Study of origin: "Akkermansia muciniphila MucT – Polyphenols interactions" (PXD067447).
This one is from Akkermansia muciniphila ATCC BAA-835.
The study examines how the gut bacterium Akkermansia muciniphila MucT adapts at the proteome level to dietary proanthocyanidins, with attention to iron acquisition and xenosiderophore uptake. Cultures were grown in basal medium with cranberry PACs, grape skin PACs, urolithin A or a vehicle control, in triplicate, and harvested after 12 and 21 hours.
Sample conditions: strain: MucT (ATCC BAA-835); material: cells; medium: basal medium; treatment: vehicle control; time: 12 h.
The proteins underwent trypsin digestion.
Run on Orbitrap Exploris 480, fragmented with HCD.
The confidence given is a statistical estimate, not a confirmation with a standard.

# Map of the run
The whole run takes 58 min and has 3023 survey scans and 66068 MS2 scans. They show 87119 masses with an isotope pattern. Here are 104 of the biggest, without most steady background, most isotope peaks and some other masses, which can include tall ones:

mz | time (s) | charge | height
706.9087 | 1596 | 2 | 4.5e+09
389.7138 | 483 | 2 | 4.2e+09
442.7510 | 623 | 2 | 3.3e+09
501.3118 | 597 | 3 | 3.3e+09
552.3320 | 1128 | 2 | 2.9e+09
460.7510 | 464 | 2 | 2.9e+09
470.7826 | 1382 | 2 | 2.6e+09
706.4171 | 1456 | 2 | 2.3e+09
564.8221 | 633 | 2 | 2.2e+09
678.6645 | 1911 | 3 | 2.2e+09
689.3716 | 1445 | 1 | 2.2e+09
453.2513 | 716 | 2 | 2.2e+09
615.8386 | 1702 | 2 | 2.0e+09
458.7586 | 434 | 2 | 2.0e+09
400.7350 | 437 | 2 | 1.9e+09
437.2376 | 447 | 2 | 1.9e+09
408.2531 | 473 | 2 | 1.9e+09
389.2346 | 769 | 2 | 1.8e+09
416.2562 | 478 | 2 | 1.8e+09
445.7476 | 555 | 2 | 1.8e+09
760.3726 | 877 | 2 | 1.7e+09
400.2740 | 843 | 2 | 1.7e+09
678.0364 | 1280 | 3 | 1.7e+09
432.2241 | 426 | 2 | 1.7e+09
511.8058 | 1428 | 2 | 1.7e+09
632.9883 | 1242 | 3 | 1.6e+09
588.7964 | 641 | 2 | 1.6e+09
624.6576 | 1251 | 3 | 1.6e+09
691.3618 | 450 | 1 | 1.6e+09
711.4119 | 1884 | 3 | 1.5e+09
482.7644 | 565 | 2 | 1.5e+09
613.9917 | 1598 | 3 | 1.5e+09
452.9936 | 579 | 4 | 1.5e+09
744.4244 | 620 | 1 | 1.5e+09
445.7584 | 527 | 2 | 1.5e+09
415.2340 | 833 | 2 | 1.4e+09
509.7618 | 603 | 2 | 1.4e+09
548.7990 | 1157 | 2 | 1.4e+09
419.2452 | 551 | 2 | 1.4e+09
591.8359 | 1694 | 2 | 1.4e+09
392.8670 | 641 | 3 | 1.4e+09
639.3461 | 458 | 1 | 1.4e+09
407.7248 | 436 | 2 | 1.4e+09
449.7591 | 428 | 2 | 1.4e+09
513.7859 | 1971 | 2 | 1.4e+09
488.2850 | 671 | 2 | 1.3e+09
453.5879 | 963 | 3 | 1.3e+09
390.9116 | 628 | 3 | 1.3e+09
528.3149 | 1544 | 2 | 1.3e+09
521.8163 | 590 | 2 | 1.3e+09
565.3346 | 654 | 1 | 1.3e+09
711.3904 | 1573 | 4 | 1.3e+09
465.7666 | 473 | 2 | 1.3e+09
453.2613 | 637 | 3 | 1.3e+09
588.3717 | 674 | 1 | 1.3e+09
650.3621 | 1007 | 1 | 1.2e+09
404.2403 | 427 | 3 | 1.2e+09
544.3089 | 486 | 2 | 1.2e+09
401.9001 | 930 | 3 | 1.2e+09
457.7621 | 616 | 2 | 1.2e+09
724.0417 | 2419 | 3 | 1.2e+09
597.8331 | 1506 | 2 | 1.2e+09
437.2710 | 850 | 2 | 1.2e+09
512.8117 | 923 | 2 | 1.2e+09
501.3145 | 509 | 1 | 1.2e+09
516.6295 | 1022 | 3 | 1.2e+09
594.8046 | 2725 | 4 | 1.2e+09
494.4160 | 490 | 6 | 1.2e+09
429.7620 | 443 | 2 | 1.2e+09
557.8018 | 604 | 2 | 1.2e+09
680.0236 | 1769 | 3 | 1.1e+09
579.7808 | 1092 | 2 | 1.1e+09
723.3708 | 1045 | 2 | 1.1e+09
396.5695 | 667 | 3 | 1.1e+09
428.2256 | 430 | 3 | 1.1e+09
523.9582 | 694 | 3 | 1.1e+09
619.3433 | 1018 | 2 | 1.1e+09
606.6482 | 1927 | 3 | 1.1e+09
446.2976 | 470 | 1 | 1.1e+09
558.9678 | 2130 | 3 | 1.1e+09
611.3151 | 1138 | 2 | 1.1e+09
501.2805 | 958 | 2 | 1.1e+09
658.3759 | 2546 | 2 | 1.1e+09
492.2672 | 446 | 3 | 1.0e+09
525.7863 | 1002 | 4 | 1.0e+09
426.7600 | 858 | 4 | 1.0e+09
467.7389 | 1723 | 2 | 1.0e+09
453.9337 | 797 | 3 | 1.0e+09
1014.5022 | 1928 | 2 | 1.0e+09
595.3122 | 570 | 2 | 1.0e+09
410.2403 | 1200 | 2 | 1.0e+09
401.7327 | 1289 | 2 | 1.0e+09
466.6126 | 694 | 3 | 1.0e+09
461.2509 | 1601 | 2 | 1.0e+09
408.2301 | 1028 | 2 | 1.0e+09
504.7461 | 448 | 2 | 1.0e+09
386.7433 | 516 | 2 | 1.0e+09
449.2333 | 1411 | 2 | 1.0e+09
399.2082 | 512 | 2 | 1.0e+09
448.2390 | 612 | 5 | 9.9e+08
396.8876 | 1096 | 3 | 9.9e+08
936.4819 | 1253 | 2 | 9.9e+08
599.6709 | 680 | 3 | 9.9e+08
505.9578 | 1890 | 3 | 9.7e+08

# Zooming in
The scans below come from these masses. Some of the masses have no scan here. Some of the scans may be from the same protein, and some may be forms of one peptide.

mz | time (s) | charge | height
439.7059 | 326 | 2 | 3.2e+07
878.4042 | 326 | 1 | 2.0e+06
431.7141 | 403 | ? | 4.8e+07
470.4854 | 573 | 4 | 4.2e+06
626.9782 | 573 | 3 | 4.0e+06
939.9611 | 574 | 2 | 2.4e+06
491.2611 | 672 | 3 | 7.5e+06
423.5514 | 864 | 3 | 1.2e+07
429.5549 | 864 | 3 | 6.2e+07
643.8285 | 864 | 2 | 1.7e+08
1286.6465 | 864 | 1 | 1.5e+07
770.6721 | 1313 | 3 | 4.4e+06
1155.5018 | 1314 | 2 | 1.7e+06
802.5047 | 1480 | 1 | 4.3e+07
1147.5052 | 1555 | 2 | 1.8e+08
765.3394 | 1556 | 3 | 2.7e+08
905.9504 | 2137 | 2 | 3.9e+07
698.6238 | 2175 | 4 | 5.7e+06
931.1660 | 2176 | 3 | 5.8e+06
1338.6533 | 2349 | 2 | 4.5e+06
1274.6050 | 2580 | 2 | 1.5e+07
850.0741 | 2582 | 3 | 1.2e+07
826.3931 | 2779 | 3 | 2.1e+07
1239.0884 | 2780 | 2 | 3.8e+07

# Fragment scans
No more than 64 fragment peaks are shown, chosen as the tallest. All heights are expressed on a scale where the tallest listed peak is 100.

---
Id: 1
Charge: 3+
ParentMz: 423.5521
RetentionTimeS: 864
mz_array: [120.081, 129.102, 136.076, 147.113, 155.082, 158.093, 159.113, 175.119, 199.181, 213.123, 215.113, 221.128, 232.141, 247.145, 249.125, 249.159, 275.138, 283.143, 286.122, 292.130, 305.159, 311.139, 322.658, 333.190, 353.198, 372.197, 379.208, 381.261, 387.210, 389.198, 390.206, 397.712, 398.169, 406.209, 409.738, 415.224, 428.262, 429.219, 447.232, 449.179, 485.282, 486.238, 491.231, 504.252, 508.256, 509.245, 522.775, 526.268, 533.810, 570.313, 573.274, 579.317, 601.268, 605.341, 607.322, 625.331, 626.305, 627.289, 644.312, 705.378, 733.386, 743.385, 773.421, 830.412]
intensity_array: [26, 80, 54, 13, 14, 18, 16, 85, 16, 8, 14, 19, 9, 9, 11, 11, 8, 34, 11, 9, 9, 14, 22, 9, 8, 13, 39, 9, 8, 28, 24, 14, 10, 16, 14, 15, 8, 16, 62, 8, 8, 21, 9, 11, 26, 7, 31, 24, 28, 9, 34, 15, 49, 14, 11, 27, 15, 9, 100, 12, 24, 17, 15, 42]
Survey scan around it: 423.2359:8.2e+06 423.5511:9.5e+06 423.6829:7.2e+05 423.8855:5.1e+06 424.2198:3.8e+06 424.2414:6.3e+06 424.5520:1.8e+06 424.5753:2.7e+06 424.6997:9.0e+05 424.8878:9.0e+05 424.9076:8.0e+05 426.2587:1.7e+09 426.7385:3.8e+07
Rank 1: unidentified

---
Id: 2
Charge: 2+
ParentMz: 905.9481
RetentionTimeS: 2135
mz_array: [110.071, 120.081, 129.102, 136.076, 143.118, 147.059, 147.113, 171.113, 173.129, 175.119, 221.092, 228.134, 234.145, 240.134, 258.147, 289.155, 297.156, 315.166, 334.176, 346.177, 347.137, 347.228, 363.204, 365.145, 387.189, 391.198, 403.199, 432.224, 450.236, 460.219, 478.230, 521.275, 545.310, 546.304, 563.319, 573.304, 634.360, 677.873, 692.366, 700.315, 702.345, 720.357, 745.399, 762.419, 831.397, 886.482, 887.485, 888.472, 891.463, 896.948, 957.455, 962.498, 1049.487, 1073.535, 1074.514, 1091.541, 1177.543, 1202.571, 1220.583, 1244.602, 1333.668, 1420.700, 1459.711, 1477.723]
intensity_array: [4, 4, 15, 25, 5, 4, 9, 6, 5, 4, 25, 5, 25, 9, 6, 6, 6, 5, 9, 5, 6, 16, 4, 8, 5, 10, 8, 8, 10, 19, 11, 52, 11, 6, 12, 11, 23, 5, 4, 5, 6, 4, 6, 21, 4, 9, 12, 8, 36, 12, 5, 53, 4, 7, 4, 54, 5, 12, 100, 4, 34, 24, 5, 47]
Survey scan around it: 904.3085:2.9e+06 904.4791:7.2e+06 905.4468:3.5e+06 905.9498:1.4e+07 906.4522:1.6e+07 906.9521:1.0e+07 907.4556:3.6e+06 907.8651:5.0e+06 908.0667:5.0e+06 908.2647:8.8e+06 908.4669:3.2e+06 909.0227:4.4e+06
Rank 1: YGIGSIEEAEQLC[+71.0371]LSK
Probability correct: 75%
Source protein: GGGtGRT protein (Amuc_1903, B2UNK1), if the peptide is right
Ions assigned: 129.102 is y1-H2O, 136.076 is imm. Y, 143.118 is int. GI-CO, 147.113 is y1, 171.113 is int. GI, 221.092 is b2, 228.134 is int. GIG, 234.145 is y2, 240.134 is int. IGS-H2O, 258.147 is int. IGS, 315.166 is int. GIGS, 334.176 is b3, 347.228 is y3, 363.204 is a4, 387.189 is int. GSIE, 391.198 is b4, 450.236 is a5, 460.219 is b5-H2O, 478.230 is b5, 521.275 is y4, 573.304 is b6-H2O, 634.360 is y5, 692.366 is a7, 702.345 is b7-H2O, 720.357 is b7, 745.399 is y6-NH3, 762.419 is y6, 891.463 is y7, 896.948 is precursor-H2O 2+, 962.498 is y8, 1049.487 is b10, 1073.535 is y9-H2O, 1074.514 is y9-NH3, 1091.541 is y9, 1177.543 is b11, 1202.571 is y10-H2O, 1220.583 is y10, 1333.668 is y11, 1420.700 is y12, 1459.711 is y13-H2O, 1477.723 is y13

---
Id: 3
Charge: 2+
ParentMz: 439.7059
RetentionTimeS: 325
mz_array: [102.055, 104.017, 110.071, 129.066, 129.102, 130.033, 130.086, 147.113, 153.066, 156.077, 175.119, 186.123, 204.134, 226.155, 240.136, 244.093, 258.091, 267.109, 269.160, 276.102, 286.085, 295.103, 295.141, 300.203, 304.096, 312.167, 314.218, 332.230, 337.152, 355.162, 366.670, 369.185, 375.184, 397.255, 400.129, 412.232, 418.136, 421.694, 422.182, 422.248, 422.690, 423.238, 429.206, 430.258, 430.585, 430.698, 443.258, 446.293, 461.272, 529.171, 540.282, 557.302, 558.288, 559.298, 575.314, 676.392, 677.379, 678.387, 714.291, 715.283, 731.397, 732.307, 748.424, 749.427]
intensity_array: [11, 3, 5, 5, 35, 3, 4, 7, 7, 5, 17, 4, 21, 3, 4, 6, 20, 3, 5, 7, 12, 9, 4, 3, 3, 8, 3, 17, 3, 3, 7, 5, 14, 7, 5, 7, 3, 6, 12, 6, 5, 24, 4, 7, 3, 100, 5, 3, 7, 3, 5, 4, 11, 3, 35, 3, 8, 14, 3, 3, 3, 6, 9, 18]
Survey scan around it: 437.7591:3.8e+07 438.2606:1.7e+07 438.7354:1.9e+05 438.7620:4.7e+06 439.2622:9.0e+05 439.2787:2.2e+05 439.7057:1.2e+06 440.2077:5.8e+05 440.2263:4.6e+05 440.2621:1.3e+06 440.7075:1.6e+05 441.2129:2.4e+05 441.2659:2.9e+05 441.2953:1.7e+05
Rank 1: EC[+71.0371]NEKGK
Probability correct: 90%
Source protein: GGGtGRT protein (Amuc_1903, B2UNK1)
Ions assigned: 102.055 is a1, 129.102 is y1-H2O, 130.086 is y1-NH3, 147.113 is y1, 186.123 is y2-H2O, 204.134 is y2, 244.093 is int. NE, 276.102 is a2, 286.085 is b2-H2O, 304.096 is b2, 314.218 is y3-H2O, 332.230 is y3, 366.670 is y6-NH3 2+, 375.184 is y6 2+, 400.129 is b3-H2O, 418.136 is b3, 429.206 is int. NEKG, 430.698 is precursor-H2O 2+, 443.258 is y4-H2O, 461.272 is y4, 529.171 is b4-H2O, 557.302 is y5-H2O, 558.288 is y5-NH3, 575.314 is y5, 714.291 is b6-H2O

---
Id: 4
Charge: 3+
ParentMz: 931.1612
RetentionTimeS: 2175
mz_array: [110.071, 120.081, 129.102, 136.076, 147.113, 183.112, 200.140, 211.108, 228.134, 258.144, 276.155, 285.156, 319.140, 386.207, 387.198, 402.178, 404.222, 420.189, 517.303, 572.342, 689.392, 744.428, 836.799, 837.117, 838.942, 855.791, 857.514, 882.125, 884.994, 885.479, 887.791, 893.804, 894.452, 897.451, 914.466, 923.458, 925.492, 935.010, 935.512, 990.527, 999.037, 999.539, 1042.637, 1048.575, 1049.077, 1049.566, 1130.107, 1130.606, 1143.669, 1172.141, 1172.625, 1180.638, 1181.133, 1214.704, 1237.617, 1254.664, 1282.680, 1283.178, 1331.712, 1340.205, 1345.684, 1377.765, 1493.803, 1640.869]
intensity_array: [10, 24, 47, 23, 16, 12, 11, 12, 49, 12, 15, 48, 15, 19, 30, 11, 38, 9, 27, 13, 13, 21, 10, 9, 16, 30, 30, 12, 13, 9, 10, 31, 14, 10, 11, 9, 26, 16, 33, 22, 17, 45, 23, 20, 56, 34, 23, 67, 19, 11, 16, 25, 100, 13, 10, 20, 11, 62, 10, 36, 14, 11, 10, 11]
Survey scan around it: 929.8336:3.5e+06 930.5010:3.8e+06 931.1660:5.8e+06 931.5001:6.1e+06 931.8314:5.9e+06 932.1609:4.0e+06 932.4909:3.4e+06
Rank 1: INGFTYVQTKFDYATGKLNIIQEK
Probability correct: 99%
Source protein: GGGtGRT protein (Amuc_1903, B2UNK1)
Ions assigned: 120.081 is imm. F, 129.102 is y1-H2O, 136.076 is imm. Y, 147.113 is y1, 200.140 is a2, 211.108 is b2-NH3, 228.134 is b2, 258.144 is y2-H2O, 276.155 is y2, 285.156 is b3, 319.140 is int. NGF, 386.207 is y3-H2O, 404.222 is y3, 420.189 is int. NGFT, 517.303 is y4, 572.342 is y10 2+, 689.392 is y12 2+, 744.428 is y6, 857.514 is y7, 923.458 is b8, 925.492 is precursor-NH3 3+, 935.010 is y16 2+, 935.512 is y16 2+ M+1, 990.527 is y17-NH3 2+, 999.037 is y17 2+, 1042.637 is y9, 1048.575 is y18 2+, 1130.107 is y19 2+, 1143.669 is y10, 1180.638 is y20 2+, 1214.704 is y11, 1282.680 is y22 2+, 1377.765 is y12

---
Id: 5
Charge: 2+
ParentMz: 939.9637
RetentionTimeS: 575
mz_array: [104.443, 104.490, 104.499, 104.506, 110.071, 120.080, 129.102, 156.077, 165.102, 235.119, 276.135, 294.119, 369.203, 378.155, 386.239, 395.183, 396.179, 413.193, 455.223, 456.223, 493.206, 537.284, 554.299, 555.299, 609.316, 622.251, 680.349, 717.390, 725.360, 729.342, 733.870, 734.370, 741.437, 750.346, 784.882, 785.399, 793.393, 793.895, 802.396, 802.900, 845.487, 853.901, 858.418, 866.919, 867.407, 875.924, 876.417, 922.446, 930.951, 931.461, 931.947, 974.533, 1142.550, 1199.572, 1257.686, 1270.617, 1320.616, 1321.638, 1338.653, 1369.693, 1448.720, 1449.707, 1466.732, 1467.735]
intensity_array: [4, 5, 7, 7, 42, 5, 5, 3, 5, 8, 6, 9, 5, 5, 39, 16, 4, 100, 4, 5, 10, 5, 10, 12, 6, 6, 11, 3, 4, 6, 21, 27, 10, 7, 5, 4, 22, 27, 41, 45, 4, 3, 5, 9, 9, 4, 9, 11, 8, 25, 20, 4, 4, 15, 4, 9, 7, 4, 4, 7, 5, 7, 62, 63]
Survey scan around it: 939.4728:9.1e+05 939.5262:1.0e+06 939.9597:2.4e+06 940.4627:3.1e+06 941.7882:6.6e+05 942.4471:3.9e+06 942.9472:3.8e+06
Rank 1: FQHPVAGTYKKECNEK
Probability correct: 99%
Source protein: GGGtGRT protein (Amuc_1903, B2UNK1)
Ions assigned: 110.071 is imm. H, 120.080 is imm. F, 129.102 is y1-H2O, 235.119 is int. HP, 276.135 is b2, 386.239 is int. KKE, 395.183 is b3-H2O, 413.193 is b3, 493.206 is y4, 609.316 is b5, 622.251 is y5, 680.349 is b6, 725.360 is y13-NH3 2+, 733.870 is y13 2+, 734.370 is y13 2+ M+1, 750.346 is y6, 793.393 is b14-H2O 2+, 793.895 is y14-NH3 2+, 802.396 is b14 2+, 802.900 is b14 2+ M+1, 866.919 is b15 2+, 930.951 is precursor-H2O 2+, 931.461 is precursor-NH3 2+, 1142.550 is y9, 1199.572 is y10, 1257.686 is b11, 1270.617 is y11, 1369.693 is y12, 1448.720 is y13-H2O, 1449.707 is y13-NH3, 1466.732 is y13, 1467.735 is y13 M+1

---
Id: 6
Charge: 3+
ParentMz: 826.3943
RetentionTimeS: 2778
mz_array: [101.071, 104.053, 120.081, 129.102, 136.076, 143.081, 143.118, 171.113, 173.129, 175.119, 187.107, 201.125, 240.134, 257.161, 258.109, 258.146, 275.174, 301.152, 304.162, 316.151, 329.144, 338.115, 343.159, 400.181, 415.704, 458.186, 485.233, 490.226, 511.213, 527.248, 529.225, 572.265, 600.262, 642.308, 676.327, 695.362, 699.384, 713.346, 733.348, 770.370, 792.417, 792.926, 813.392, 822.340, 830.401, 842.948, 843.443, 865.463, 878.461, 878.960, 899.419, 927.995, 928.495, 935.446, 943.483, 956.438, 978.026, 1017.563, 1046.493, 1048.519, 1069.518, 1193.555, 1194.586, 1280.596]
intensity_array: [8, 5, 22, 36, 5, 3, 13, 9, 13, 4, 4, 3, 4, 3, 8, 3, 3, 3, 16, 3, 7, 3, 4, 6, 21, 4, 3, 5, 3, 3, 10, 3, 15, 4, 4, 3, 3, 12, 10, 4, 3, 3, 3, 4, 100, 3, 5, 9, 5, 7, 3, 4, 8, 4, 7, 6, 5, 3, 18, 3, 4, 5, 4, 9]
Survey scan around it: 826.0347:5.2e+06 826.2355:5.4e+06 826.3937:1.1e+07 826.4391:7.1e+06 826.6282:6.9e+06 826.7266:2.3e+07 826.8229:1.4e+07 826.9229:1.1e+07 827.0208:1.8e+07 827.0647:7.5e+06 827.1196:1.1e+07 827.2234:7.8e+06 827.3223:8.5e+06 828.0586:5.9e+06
Rank 1: AADAAEAIGEGLQSFCIPGSVADER
Probability correct: 99%
Source protein: GGGtGRT protein (Amuc_1903, B2UNK1)
Ions assigned: 101.071 is imm. Q, 120.081 is imm. F, 143.081 is b2, 143.118 is int. IG-CO, 171.113 is int. IG, 175.119 is y1, 187.107 is int. SV, 240.134 is int. SVA-H2O, 258.109 is b3, 258.146 is int. SVA, 301.152 is a4, 304.162 is y2, 329.144 is b4, 338.115 is int. SFC, 343.159 is int. AAEA, 400.181 is b5, 415.704 is y8 2+, 490.226 is y4, 511.213 is b6-H2O, 527.248 is int. PGSVAD, 529.225 is b6, 572.265 is y5-NH3, 600.262 is b7, 676.327 is y6, 713.346 is b8, 733.348 is y7, 770.370 is b9, 830.401 is y8, 899.419 is b10, 943.483 is y9, 956.438 is b11, 1046.493 is y10, 1069.518 is b12, 1193.555 is y11, 1280.596 is y12

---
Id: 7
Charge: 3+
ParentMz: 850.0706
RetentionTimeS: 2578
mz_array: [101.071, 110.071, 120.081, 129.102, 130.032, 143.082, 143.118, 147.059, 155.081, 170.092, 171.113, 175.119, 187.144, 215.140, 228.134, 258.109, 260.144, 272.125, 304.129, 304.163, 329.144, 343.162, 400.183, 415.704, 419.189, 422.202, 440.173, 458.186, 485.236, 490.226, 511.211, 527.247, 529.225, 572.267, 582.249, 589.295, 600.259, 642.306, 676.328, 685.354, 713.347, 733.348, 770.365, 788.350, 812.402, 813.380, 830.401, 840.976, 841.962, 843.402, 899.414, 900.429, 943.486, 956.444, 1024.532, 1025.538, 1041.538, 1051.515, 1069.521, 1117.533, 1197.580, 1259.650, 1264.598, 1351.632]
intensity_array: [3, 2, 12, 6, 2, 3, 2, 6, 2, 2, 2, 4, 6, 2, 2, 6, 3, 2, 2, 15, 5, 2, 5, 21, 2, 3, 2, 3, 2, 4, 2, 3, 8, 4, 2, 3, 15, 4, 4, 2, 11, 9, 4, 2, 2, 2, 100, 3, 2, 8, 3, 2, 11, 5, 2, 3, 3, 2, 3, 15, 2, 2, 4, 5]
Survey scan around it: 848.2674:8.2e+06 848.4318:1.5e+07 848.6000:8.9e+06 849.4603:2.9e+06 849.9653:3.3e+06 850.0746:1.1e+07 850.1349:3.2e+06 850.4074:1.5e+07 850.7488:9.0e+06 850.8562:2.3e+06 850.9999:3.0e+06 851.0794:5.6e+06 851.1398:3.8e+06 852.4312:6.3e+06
Relative to scan 6, the neutral mass is about 71.03 Da heavier. Recurring here: scan 6's y1, y2, y4, y6, y7, y8, y8 2+ and y9. Moved by the same mass: scan 6's y10 to 1117.533, y11 to 1264.598, y12 to 1351.632.
Rank 1: AADAAEAIGEGLQSFC[+71.0371]IPGSVADER
Probability correct: 90%
Source protein: GGGtGRT protein (Amuc_1903, B2UNK1)
Ions assigned: 101.071 is imm. Q, 120.081 is imm. F, 143.082 is b2, 143.118 is int. IG-CO, 155.081 is int. PG, 171.113 is int. IG, 175.119 is y1, 258.109 is b3, 272.125 is int. AAE, 304.163 is y2, 329.144 is b4, 343.162 is int. AAEA, 400.183 is b5, 415.704 is y8 2+, 419.189 is y3, 490.226 is y4, 511.211 is b6-H2O, 527.247 is int. PGSVAD, 529.225 is b6, 572.267 is y5-NH3, 582.249 is b7-H2O, 589.295 is y5, 600.259 is b7, 676.328 is y6, 685.354 is a8, 713.347 is b8, 733.348 is y7, 770.365 is b9, 813.380 is y8-NH3, 830.401 is y8, 899.414 is b10, 943.486 is y9, 1051.515 is b12-H2O, 1069.521 is b12, 1117.533 is y10, 1197.580 is b13, 1264.598 is y11, 1351.632 is y12

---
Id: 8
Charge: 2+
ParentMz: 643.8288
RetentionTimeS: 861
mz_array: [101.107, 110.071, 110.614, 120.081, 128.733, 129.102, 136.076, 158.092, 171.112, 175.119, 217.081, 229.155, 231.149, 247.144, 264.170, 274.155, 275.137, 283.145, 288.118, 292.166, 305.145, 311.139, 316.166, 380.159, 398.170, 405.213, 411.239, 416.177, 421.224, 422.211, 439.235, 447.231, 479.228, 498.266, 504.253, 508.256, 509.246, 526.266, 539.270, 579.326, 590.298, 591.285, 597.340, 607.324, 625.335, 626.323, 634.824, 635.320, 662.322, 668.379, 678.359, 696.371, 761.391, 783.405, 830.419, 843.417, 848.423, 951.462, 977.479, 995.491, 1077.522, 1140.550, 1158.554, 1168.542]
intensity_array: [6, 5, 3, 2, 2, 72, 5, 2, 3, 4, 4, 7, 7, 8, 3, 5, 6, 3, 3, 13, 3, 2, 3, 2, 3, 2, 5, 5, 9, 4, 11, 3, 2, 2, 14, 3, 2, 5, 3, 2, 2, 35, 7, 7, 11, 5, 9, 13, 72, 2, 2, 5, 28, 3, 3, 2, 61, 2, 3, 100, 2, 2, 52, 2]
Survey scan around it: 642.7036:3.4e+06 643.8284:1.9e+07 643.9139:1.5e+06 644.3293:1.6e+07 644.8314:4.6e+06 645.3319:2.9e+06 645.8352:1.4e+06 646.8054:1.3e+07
Rank 1: KYFSVASGGGTGR
Probability correct: 99%
Source protein: GGGtGRT protein (Amuc_1903, B2UNK1)
Ions assigned: 101.107 is a1, 120.081 is imm. F, 136.076 is imm. Y, 158.092 is y1-NH3, 171.112 is int. VA, 175.119 is y1, 264.170 is a2, 274.155 is b2-H2O, 275.137 is b2-NH3, 283.145 is int. YF-CO, 292.166 is b2, 311.139 is int. YF, 380.159 is int. YFS-H2O, 398.170 is int. YFS, 405.213 is int. FSVA, 411.239 is a3, 421.224 is b3-H2O, 422.211 is b3-NH3, 439.235 is b3, 447.231 is y5, 504.253 is y6, 508.256 is b4-H2O, 526.266 is b4, 591.285 is y7, 597.340 is a5, 607.324 is b5-H2O, 625.335 is b5, 634.824 is precursor-H2O 2+, 635.320 is precursor-NH3 2+, 662.322 is y8, 668.379 is a6, 678.359 is b6-H2O, 696.371 is b6, 761.391 is y9, 783.405 is b7, 830.419 is y10-H2O, 848.423 is y10, 977.479 is y11-H2O, 995.491 is y11, 1140.550 is y12-H2O, 1158.554 is y12

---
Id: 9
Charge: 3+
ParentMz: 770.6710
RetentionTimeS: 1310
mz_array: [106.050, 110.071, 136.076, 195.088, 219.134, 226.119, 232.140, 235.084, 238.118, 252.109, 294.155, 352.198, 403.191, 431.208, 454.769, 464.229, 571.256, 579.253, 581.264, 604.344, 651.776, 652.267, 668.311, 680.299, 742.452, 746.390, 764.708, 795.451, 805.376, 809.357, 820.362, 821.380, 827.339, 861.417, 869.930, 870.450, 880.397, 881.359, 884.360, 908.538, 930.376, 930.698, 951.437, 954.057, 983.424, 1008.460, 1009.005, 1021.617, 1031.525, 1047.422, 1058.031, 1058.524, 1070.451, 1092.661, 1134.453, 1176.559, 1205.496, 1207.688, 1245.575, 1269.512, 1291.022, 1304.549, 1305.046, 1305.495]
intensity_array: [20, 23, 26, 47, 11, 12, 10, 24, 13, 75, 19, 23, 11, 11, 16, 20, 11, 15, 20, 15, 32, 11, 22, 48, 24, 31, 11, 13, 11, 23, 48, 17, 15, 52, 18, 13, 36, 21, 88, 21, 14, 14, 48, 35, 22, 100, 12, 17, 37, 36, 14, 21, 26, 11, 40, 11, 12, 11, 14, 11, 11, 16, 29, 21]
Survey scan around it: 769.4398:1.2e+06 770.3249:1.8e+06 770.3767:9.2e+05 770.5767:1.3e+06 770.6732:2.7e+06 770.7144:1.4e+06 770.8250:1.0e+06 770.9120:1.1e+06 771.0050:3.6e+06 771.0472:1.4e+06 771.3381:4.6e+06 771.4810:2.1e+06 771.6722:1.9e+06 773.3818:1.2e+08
Rank 1: TLHPDNMAAGPASYGM[+15.9949]TDTMGR
Probability correct: 99%
Source protein: GGGtGRT protein (Amuc_1903, B2UNK1)
Ions assigned: 110.071 is imm. H, 136.076 is imm. Y, 226.119 is int. AGP, 232.140 is y2, 352.198 is b3, 464.229 is y4, 579.253 is y5, 651.776 is y12 2+, 680.299 is y6, 809.357 is b7, 820.362 is y8-CH4SO, 827.339 is y7, 880.397 is b8, 884.360 is y8, 951.437 is b9, 983.424 is y9-CH4SO, 1008.460 is b10, 1047.422 is y9, 1070.451 is y10-CH4SO, 1134.453 is y10, 1205.496 is y11, 1245.575 is b13-H2O

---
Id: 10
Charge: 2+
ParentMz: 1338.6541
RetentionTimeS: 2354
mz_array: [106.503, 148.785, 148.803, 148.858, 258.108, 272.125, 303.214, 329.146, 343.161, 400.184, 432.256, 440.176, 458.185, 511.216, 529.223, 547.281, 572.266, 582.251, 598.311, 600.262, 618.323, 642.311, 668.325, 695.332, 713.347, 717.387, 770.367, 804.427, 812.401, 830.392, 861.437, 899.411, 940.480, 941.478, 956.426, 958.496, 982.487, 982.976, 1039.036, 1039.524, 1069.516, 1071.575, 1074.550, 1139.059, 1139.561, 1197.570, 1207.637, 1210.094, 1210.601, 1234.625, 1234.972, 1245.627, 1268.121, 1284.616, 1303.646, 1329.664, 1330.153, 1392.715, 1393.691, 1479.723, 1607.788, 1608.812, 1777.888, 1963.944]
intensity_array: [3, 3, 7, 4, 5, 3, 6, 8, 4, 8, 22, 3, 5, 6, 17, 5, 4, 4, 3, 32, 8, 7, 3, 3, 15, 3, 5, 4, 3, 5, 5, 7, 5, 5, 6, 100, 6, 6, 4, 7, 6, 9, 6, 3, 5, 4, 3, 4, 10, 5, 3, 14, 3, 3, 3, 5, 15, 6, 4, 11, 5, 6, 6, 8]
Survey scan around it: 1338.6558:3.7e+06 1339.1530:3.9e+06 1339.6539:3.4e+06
Relative to scan 7, this peptide measures about 128.10 Da heavier. Recurring here: that scan's b5, b6, b7, b8, b9, b10, b12 and b13. Shifted by that mass: scan 7's y1 to 303.214 (y2 here), y2 to 432.256 (y3 here), y3 to 547.281 (y4 here), y4 to 618.323 (y5 here), y5 to 717.387 (y6 here).
Rank 1: AADAAEAIGEGLQSFC[+71.0371]IPGSVADERK
Probability correct: 90%
Source protein: GGGtGRT protein (Amuc_1903, B2UNK1)
Ions assigned: 258.108 is b3, 272.125 is int. AAE, 303.214 is y2, 329.146 is b4, 343.161 is int. AAEA, 400.184 is b5, 432.256 is y3, 511.216 is b6-H2O, 529.223 is b6, 547.281 is y4, 572.266 is a7, 582.251 is b7-H2O, 600.262 is b7, 618.323 is y5, 695.332 is b8-H2O, 713.347 is b8, 717.387 is y6, 770.367 is b9, 804.427 is y7, 861.437 is y8, 899.411 is b10, 940.480 is y9-H2O, 941.478 is y9-NH3, 956.426 is b11, 958.496 is y9, 982.487 is y18 2+, 1039.036 is y19 2+, 1069.516 is b12, 1071.575 is y10, 1074.550 is y20 2+, 1139.059 is y21 2+, 1139.561 is y21 2+ M+1, 1197.570 is b13, 1210.094 is y23 2+, 1210.601 is y23 2+ M+1, 1245.627 is y11, 1284.616 is b14, 1329.664 is precursor-H2O 2+, 1330.153 is precursor-NH3 2+, 1392.715 is y12, 1479.723 is y13, 1607.788 is y14, 1777.888 is y16, 1963.944 is y18

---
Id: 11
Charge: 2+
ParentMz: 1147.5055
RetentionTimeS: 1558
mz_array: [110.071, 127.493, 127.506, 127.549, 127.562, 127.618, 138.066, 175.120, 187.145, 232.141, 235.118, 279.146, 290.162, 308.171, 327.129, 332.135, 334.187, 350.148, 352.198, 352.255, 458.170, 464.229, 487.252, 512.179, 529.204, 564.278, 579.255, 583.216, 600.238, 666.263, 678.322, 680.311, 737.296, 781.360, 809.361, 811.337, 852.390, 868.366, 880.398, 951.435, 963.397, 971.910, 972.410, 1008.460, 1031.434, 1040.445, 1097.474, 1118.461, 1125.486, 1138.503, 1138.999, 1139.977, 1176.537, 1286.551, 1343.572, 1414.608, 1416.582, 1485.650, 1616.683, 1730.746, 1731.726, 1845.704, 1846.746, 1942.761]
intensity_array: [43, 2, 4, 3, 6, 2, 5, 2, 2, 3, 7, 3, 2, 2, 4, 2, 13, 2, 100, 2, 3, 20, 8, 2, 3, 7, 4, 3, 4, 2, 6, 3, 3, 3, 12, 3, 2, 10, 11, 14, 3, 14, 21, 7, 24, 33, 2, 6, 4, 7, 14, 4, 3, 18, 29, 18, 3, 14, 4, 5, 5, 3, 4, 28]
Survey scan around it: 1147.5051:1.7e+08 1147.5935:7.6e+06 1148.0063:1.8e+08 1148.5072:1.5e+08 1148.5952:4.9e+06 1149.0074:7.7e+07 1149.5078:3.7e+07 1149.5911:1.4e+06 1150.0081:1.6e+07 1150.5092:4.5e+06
Relative to scan 9, the neutral mass is about 15.99 Da lighter. Shared peaks include that scan's b7, b8, b9, b10, y2, y4, y5 and y6. Shifted by that mass: that scan's y7 to 811.337, y8 to 868.366, y9 to 1031.434, y10 to 1118.461.
Rank 1: TLHPDNMAAGPASYGMTDTMGR
Probability correct: 99%
Source protein: GGGtGRT protein (Amuc_1903, B2UNK1)
Ions assigned: 110.071 is imm. H, 175.120 is y1, 187.145 is a2, 232.141 is y2, 235.118 is int. HP, 327.129 is int. PDN, 334.187 is b3-H2O, 350.148 is int. HPD, 352.198 is b3, 458.170 is int. PDNM, 464.229 is y4, 529.204 is int. PDNMA, 564.278 is b5, 579.255 is y5, 678.322 is b6, 680.311 is y6, 809.361 is b7, 811.337 is y7, 868.366 is y8, 880.398 is b8, 951.435 is b9, 963.397 is y19-NH3 2+, 971.910 is y19 2+, 972.410 is y19 2+ M+1, 1008.460 is b10, 1031.434 is y9, 1040.445 is y20 2+, 1118.461 is y10, 1138.503 is precursor-H2O 2+, 1138.999 is precursor-NH3 2+, 1176.537 is b12, 1286.551 is y12, 1343.572 is y13, 1414.608 is y14, 1485.650 is y15, 1616.683 is y16, 1730.746 is y17

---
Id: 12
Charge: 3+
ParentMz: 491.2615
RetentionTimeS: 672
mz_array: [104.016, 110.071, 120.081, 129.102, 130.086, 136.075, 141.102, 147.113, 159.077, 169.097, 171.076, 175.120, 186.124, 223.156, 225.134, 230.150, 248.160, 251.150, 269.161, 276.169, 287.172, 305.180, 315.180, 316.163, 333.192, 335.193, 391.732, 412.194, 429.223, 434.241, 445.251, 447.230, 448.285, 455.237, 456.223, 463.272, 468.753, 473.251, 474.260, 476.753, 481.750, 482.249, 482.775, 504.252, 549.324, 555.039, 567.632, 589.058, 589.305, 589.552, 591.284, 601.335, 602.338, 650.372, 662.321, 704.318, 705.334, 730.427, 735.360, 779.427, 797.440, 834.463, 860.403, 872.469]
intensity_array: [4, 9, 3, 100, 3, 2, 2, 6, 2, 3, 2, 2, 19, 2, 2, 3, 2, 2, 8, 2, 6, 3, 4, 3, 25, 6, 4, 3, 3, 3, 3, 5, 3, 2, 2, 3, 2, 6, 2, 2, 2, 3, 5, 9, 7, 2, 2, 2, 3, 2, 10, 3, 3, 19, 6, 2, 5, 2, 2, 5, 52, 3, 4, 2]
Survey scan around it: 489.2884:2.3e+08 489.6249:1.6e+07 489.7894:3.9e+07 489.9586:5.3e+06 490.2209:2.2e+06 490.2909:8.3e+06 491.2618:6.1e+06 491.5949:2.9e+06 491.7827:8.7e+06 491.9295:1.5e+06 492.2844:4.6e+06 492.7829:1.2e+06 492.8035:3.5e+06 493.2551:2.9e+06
Compared with scan 8, the neutral mass is about 185.12 Da heavier. The peaks in common include that scan's y1, y5, y6, y7 and y8.
Rank 1: GKKYFSVASGGGTGR
Probability correct: 99%
Source protein: GGGtGRT protein (Amuc_1903, B2UNK1)
Ions assigned: 120.081 is imm. F, 136.075 is imm. Y, 169.097 is b2-NH3, 175.120 is y1, 186.124 is b2, 315.180 is y3-H2O, 316.163 is y3-NH3, 333.192 is y3, 429.223 is y5-H2O, 447.230 is y5, 504.252 is y6, 591.284 is y7, 662.321 is y8
Likely co-fragmented peptide: GKFTTLSTK, charge 2, m/z 491.78; its peaks: 147.113 is y1, 248.160 is y2, 335.193 is y3, 434.241 is b4, 549.324 is y5, 650.372 is y6, 797.440 is y7

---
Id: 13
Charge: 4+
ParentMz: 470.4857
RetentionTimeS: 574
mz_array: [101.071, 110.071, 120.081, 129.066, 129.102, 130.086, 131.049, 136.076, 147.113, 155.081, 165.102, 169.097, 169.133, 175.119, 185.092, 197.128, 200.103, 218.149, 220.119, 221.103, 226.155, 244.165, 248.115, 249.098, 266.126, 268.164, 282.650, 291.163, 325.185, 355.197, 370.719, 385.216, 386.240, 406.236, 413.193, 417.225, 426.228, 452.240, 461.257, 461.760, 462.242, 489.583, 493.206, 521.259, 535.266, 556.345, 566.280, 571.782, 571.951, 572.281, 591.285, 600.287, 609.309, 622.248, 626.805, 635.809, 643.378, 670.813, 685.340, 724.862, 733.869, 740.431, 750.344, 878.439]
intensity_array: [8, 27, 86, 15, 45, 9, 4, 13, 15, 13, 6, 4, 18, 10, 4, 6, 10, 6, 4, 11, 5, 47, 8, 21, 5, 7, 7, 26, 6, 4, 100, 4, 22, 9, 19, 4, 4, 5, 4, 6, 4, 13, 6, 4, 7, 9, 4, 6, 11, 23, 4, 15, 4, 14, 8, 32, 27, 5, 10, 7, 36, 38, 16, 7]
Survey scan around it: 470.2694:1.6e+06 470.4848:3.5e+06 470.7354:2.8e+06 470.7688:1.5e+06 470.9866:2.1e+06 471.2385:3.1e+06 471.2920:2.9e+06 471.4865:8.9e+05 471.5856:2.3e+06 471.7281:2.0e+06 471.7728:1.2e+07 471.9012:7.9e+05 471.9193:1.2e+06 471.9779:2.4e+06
The same neutral mass as scan 5, in a different charge state and at about the same time. Recurring here: that scan's b3, b5, y4, y5, y6 and y13 2+.
Rank 1: FQHPVAGTYKKECNEK
Probability correct: 99%
Source protein: GGGtGRT protein (Amuc_1903, B2UNK1)
Ions assigned: 101.071 is imm. Q, 110.071 is imm. H, 120.081 is imm. F, 129.102 is y1-H2O, 130.086 is y1-NH3, 136.076 is imm. Y, 147.113 is y1, 268.164 is int. PVA, 325.185 is int. PVAG, 413.193 is b3, 462.242 is int. QHPV, 489.583 is y13 3+, 493.206 is y4, 521.259 is y8 2+, 535.266 is b14 3+, 571.782 is y9 2+, 591.285 is y10-H2O 2+, 600.287 is y10 2+, 609.309 is b5, 622.248 is y5, 626.805 is y11-H2O 2+, 635.809 is y11 2+, 685.340 is y12 2+, 724.862 is y13-H2O 2+, 733.869 is y13 2+, 750.344 is y6, 878.439 is y7
Likely co-fragmented peptide: GAAPSAVPAAK, charge 2, m/z 470.27; its peaks: 129.066 is b2, 200.103 is b3, 218.149 is y2, 386.240 is y4, 556.345 is y6, 643.378 is y7, 740.431 is y8

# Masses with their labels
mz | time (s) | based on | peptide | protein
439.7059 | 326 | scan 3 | EC[+71.0371]NEKGK | GGGtGRT protein (B2UNK1)
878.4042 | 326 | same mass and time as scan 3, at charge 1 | EC[+71.0371]NEKGK | GGGtGRT protein (B2UNK1)
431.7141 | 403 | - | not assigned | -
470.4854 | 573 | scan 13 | FQHPVAGTYKKECNEK | GGGtGRT protein (B2UNK1)
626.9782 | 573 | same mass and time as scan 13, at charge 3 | FQHPVAGTYKKECNEK | GGGtGRT protein (B2UNK1)
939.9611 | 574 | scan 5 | FQHPVAGTYKKECNEK | GGGtGRT protein (B2UNK1)
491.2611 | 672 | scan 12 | GKKYFSVASGGGTGR | GGGtGRT protein (B2UNK1)
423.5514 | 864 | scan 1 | not assigned | -
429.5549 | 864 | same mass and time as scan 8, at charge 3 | KYFSVASGGGTGR | GGGtGRT protein (B2UNK1)
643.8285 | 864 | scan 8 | KYFSVASGGGTGR | GGGtGRT protein (B2UNK1)
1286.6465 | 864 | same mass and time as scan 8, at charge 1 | KYFSVASGGGTGR | GGGtGRT protein (B2UNK1)
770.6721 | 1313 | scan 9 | TLHPDNMAAGPASYGM[+15.9949]TDTMGR | GGGtGRT protein (B2UNK1)
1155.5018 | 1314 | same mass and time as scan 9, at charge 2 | TLHPDNMAAGPASYGM[+15.9949]TDTMGR | GGGtGRT protein (B2UNK1)
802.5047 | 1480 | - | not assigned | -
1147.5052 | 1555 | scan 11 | TLHPDNMAAGPASYGMTDTMGR | GGGtGRT protein (B2UNK1)
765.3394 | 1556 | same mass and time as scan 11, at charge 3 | TLHPDNMAAGPASYGMTDTMGR | GGGtGRT protein (B2UNK1)
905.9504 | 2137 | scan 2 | YGIGSIEEAEQLC[+71.0371]LSK (uncertain) | GGGtGRT protein (B2UNK1), if the peptide is right
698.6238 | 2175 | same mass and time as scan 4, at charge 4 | INGFTYVQTKFDYATGKLNIIQEK | GGGtGRT protein (B2UNK1)
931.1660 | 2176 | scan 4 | INGFTYVQTKFDYATGKLNIIQEK | GGGtGRT protein (B2UNK1)
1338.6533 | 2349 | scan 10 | AADAAEAIGEGLQSFC[+71.0371]IPGSVADERK | GGGtGRT protein (B2UNK1)
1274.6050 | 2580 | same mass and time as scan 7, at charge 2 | AADAAEAIGEGLQSFC[+71.0371]IPGSVADER | GGGtGRT protein (B2UNK1)
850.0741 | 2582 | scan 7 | AADAAEAIGEGLQSFC[+71.0371]IPGSVADER | GGGtGRT protein (B2UNK1)
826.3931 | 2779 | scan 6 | AADAAEAIGEGLQSFCIPGSVADER | GGGtGRT protein (B2UNK1)
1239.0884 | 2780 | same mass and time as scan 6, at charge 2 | AADAAEAIGEGLQSFCIPGSVADER | GGGtGRT protein (B2UNK1)

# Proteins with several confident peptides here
- Scans 3, 4, 5, 6, 7, 8, 9, 10, 11, 12 and 13: 8 peptides of GGGtGRT protein (Amuc_1903, B2UNK1). These scans cover residues 74-99, 167-190 and 234-286 of its 335 residues. Scan 2 may belong here too.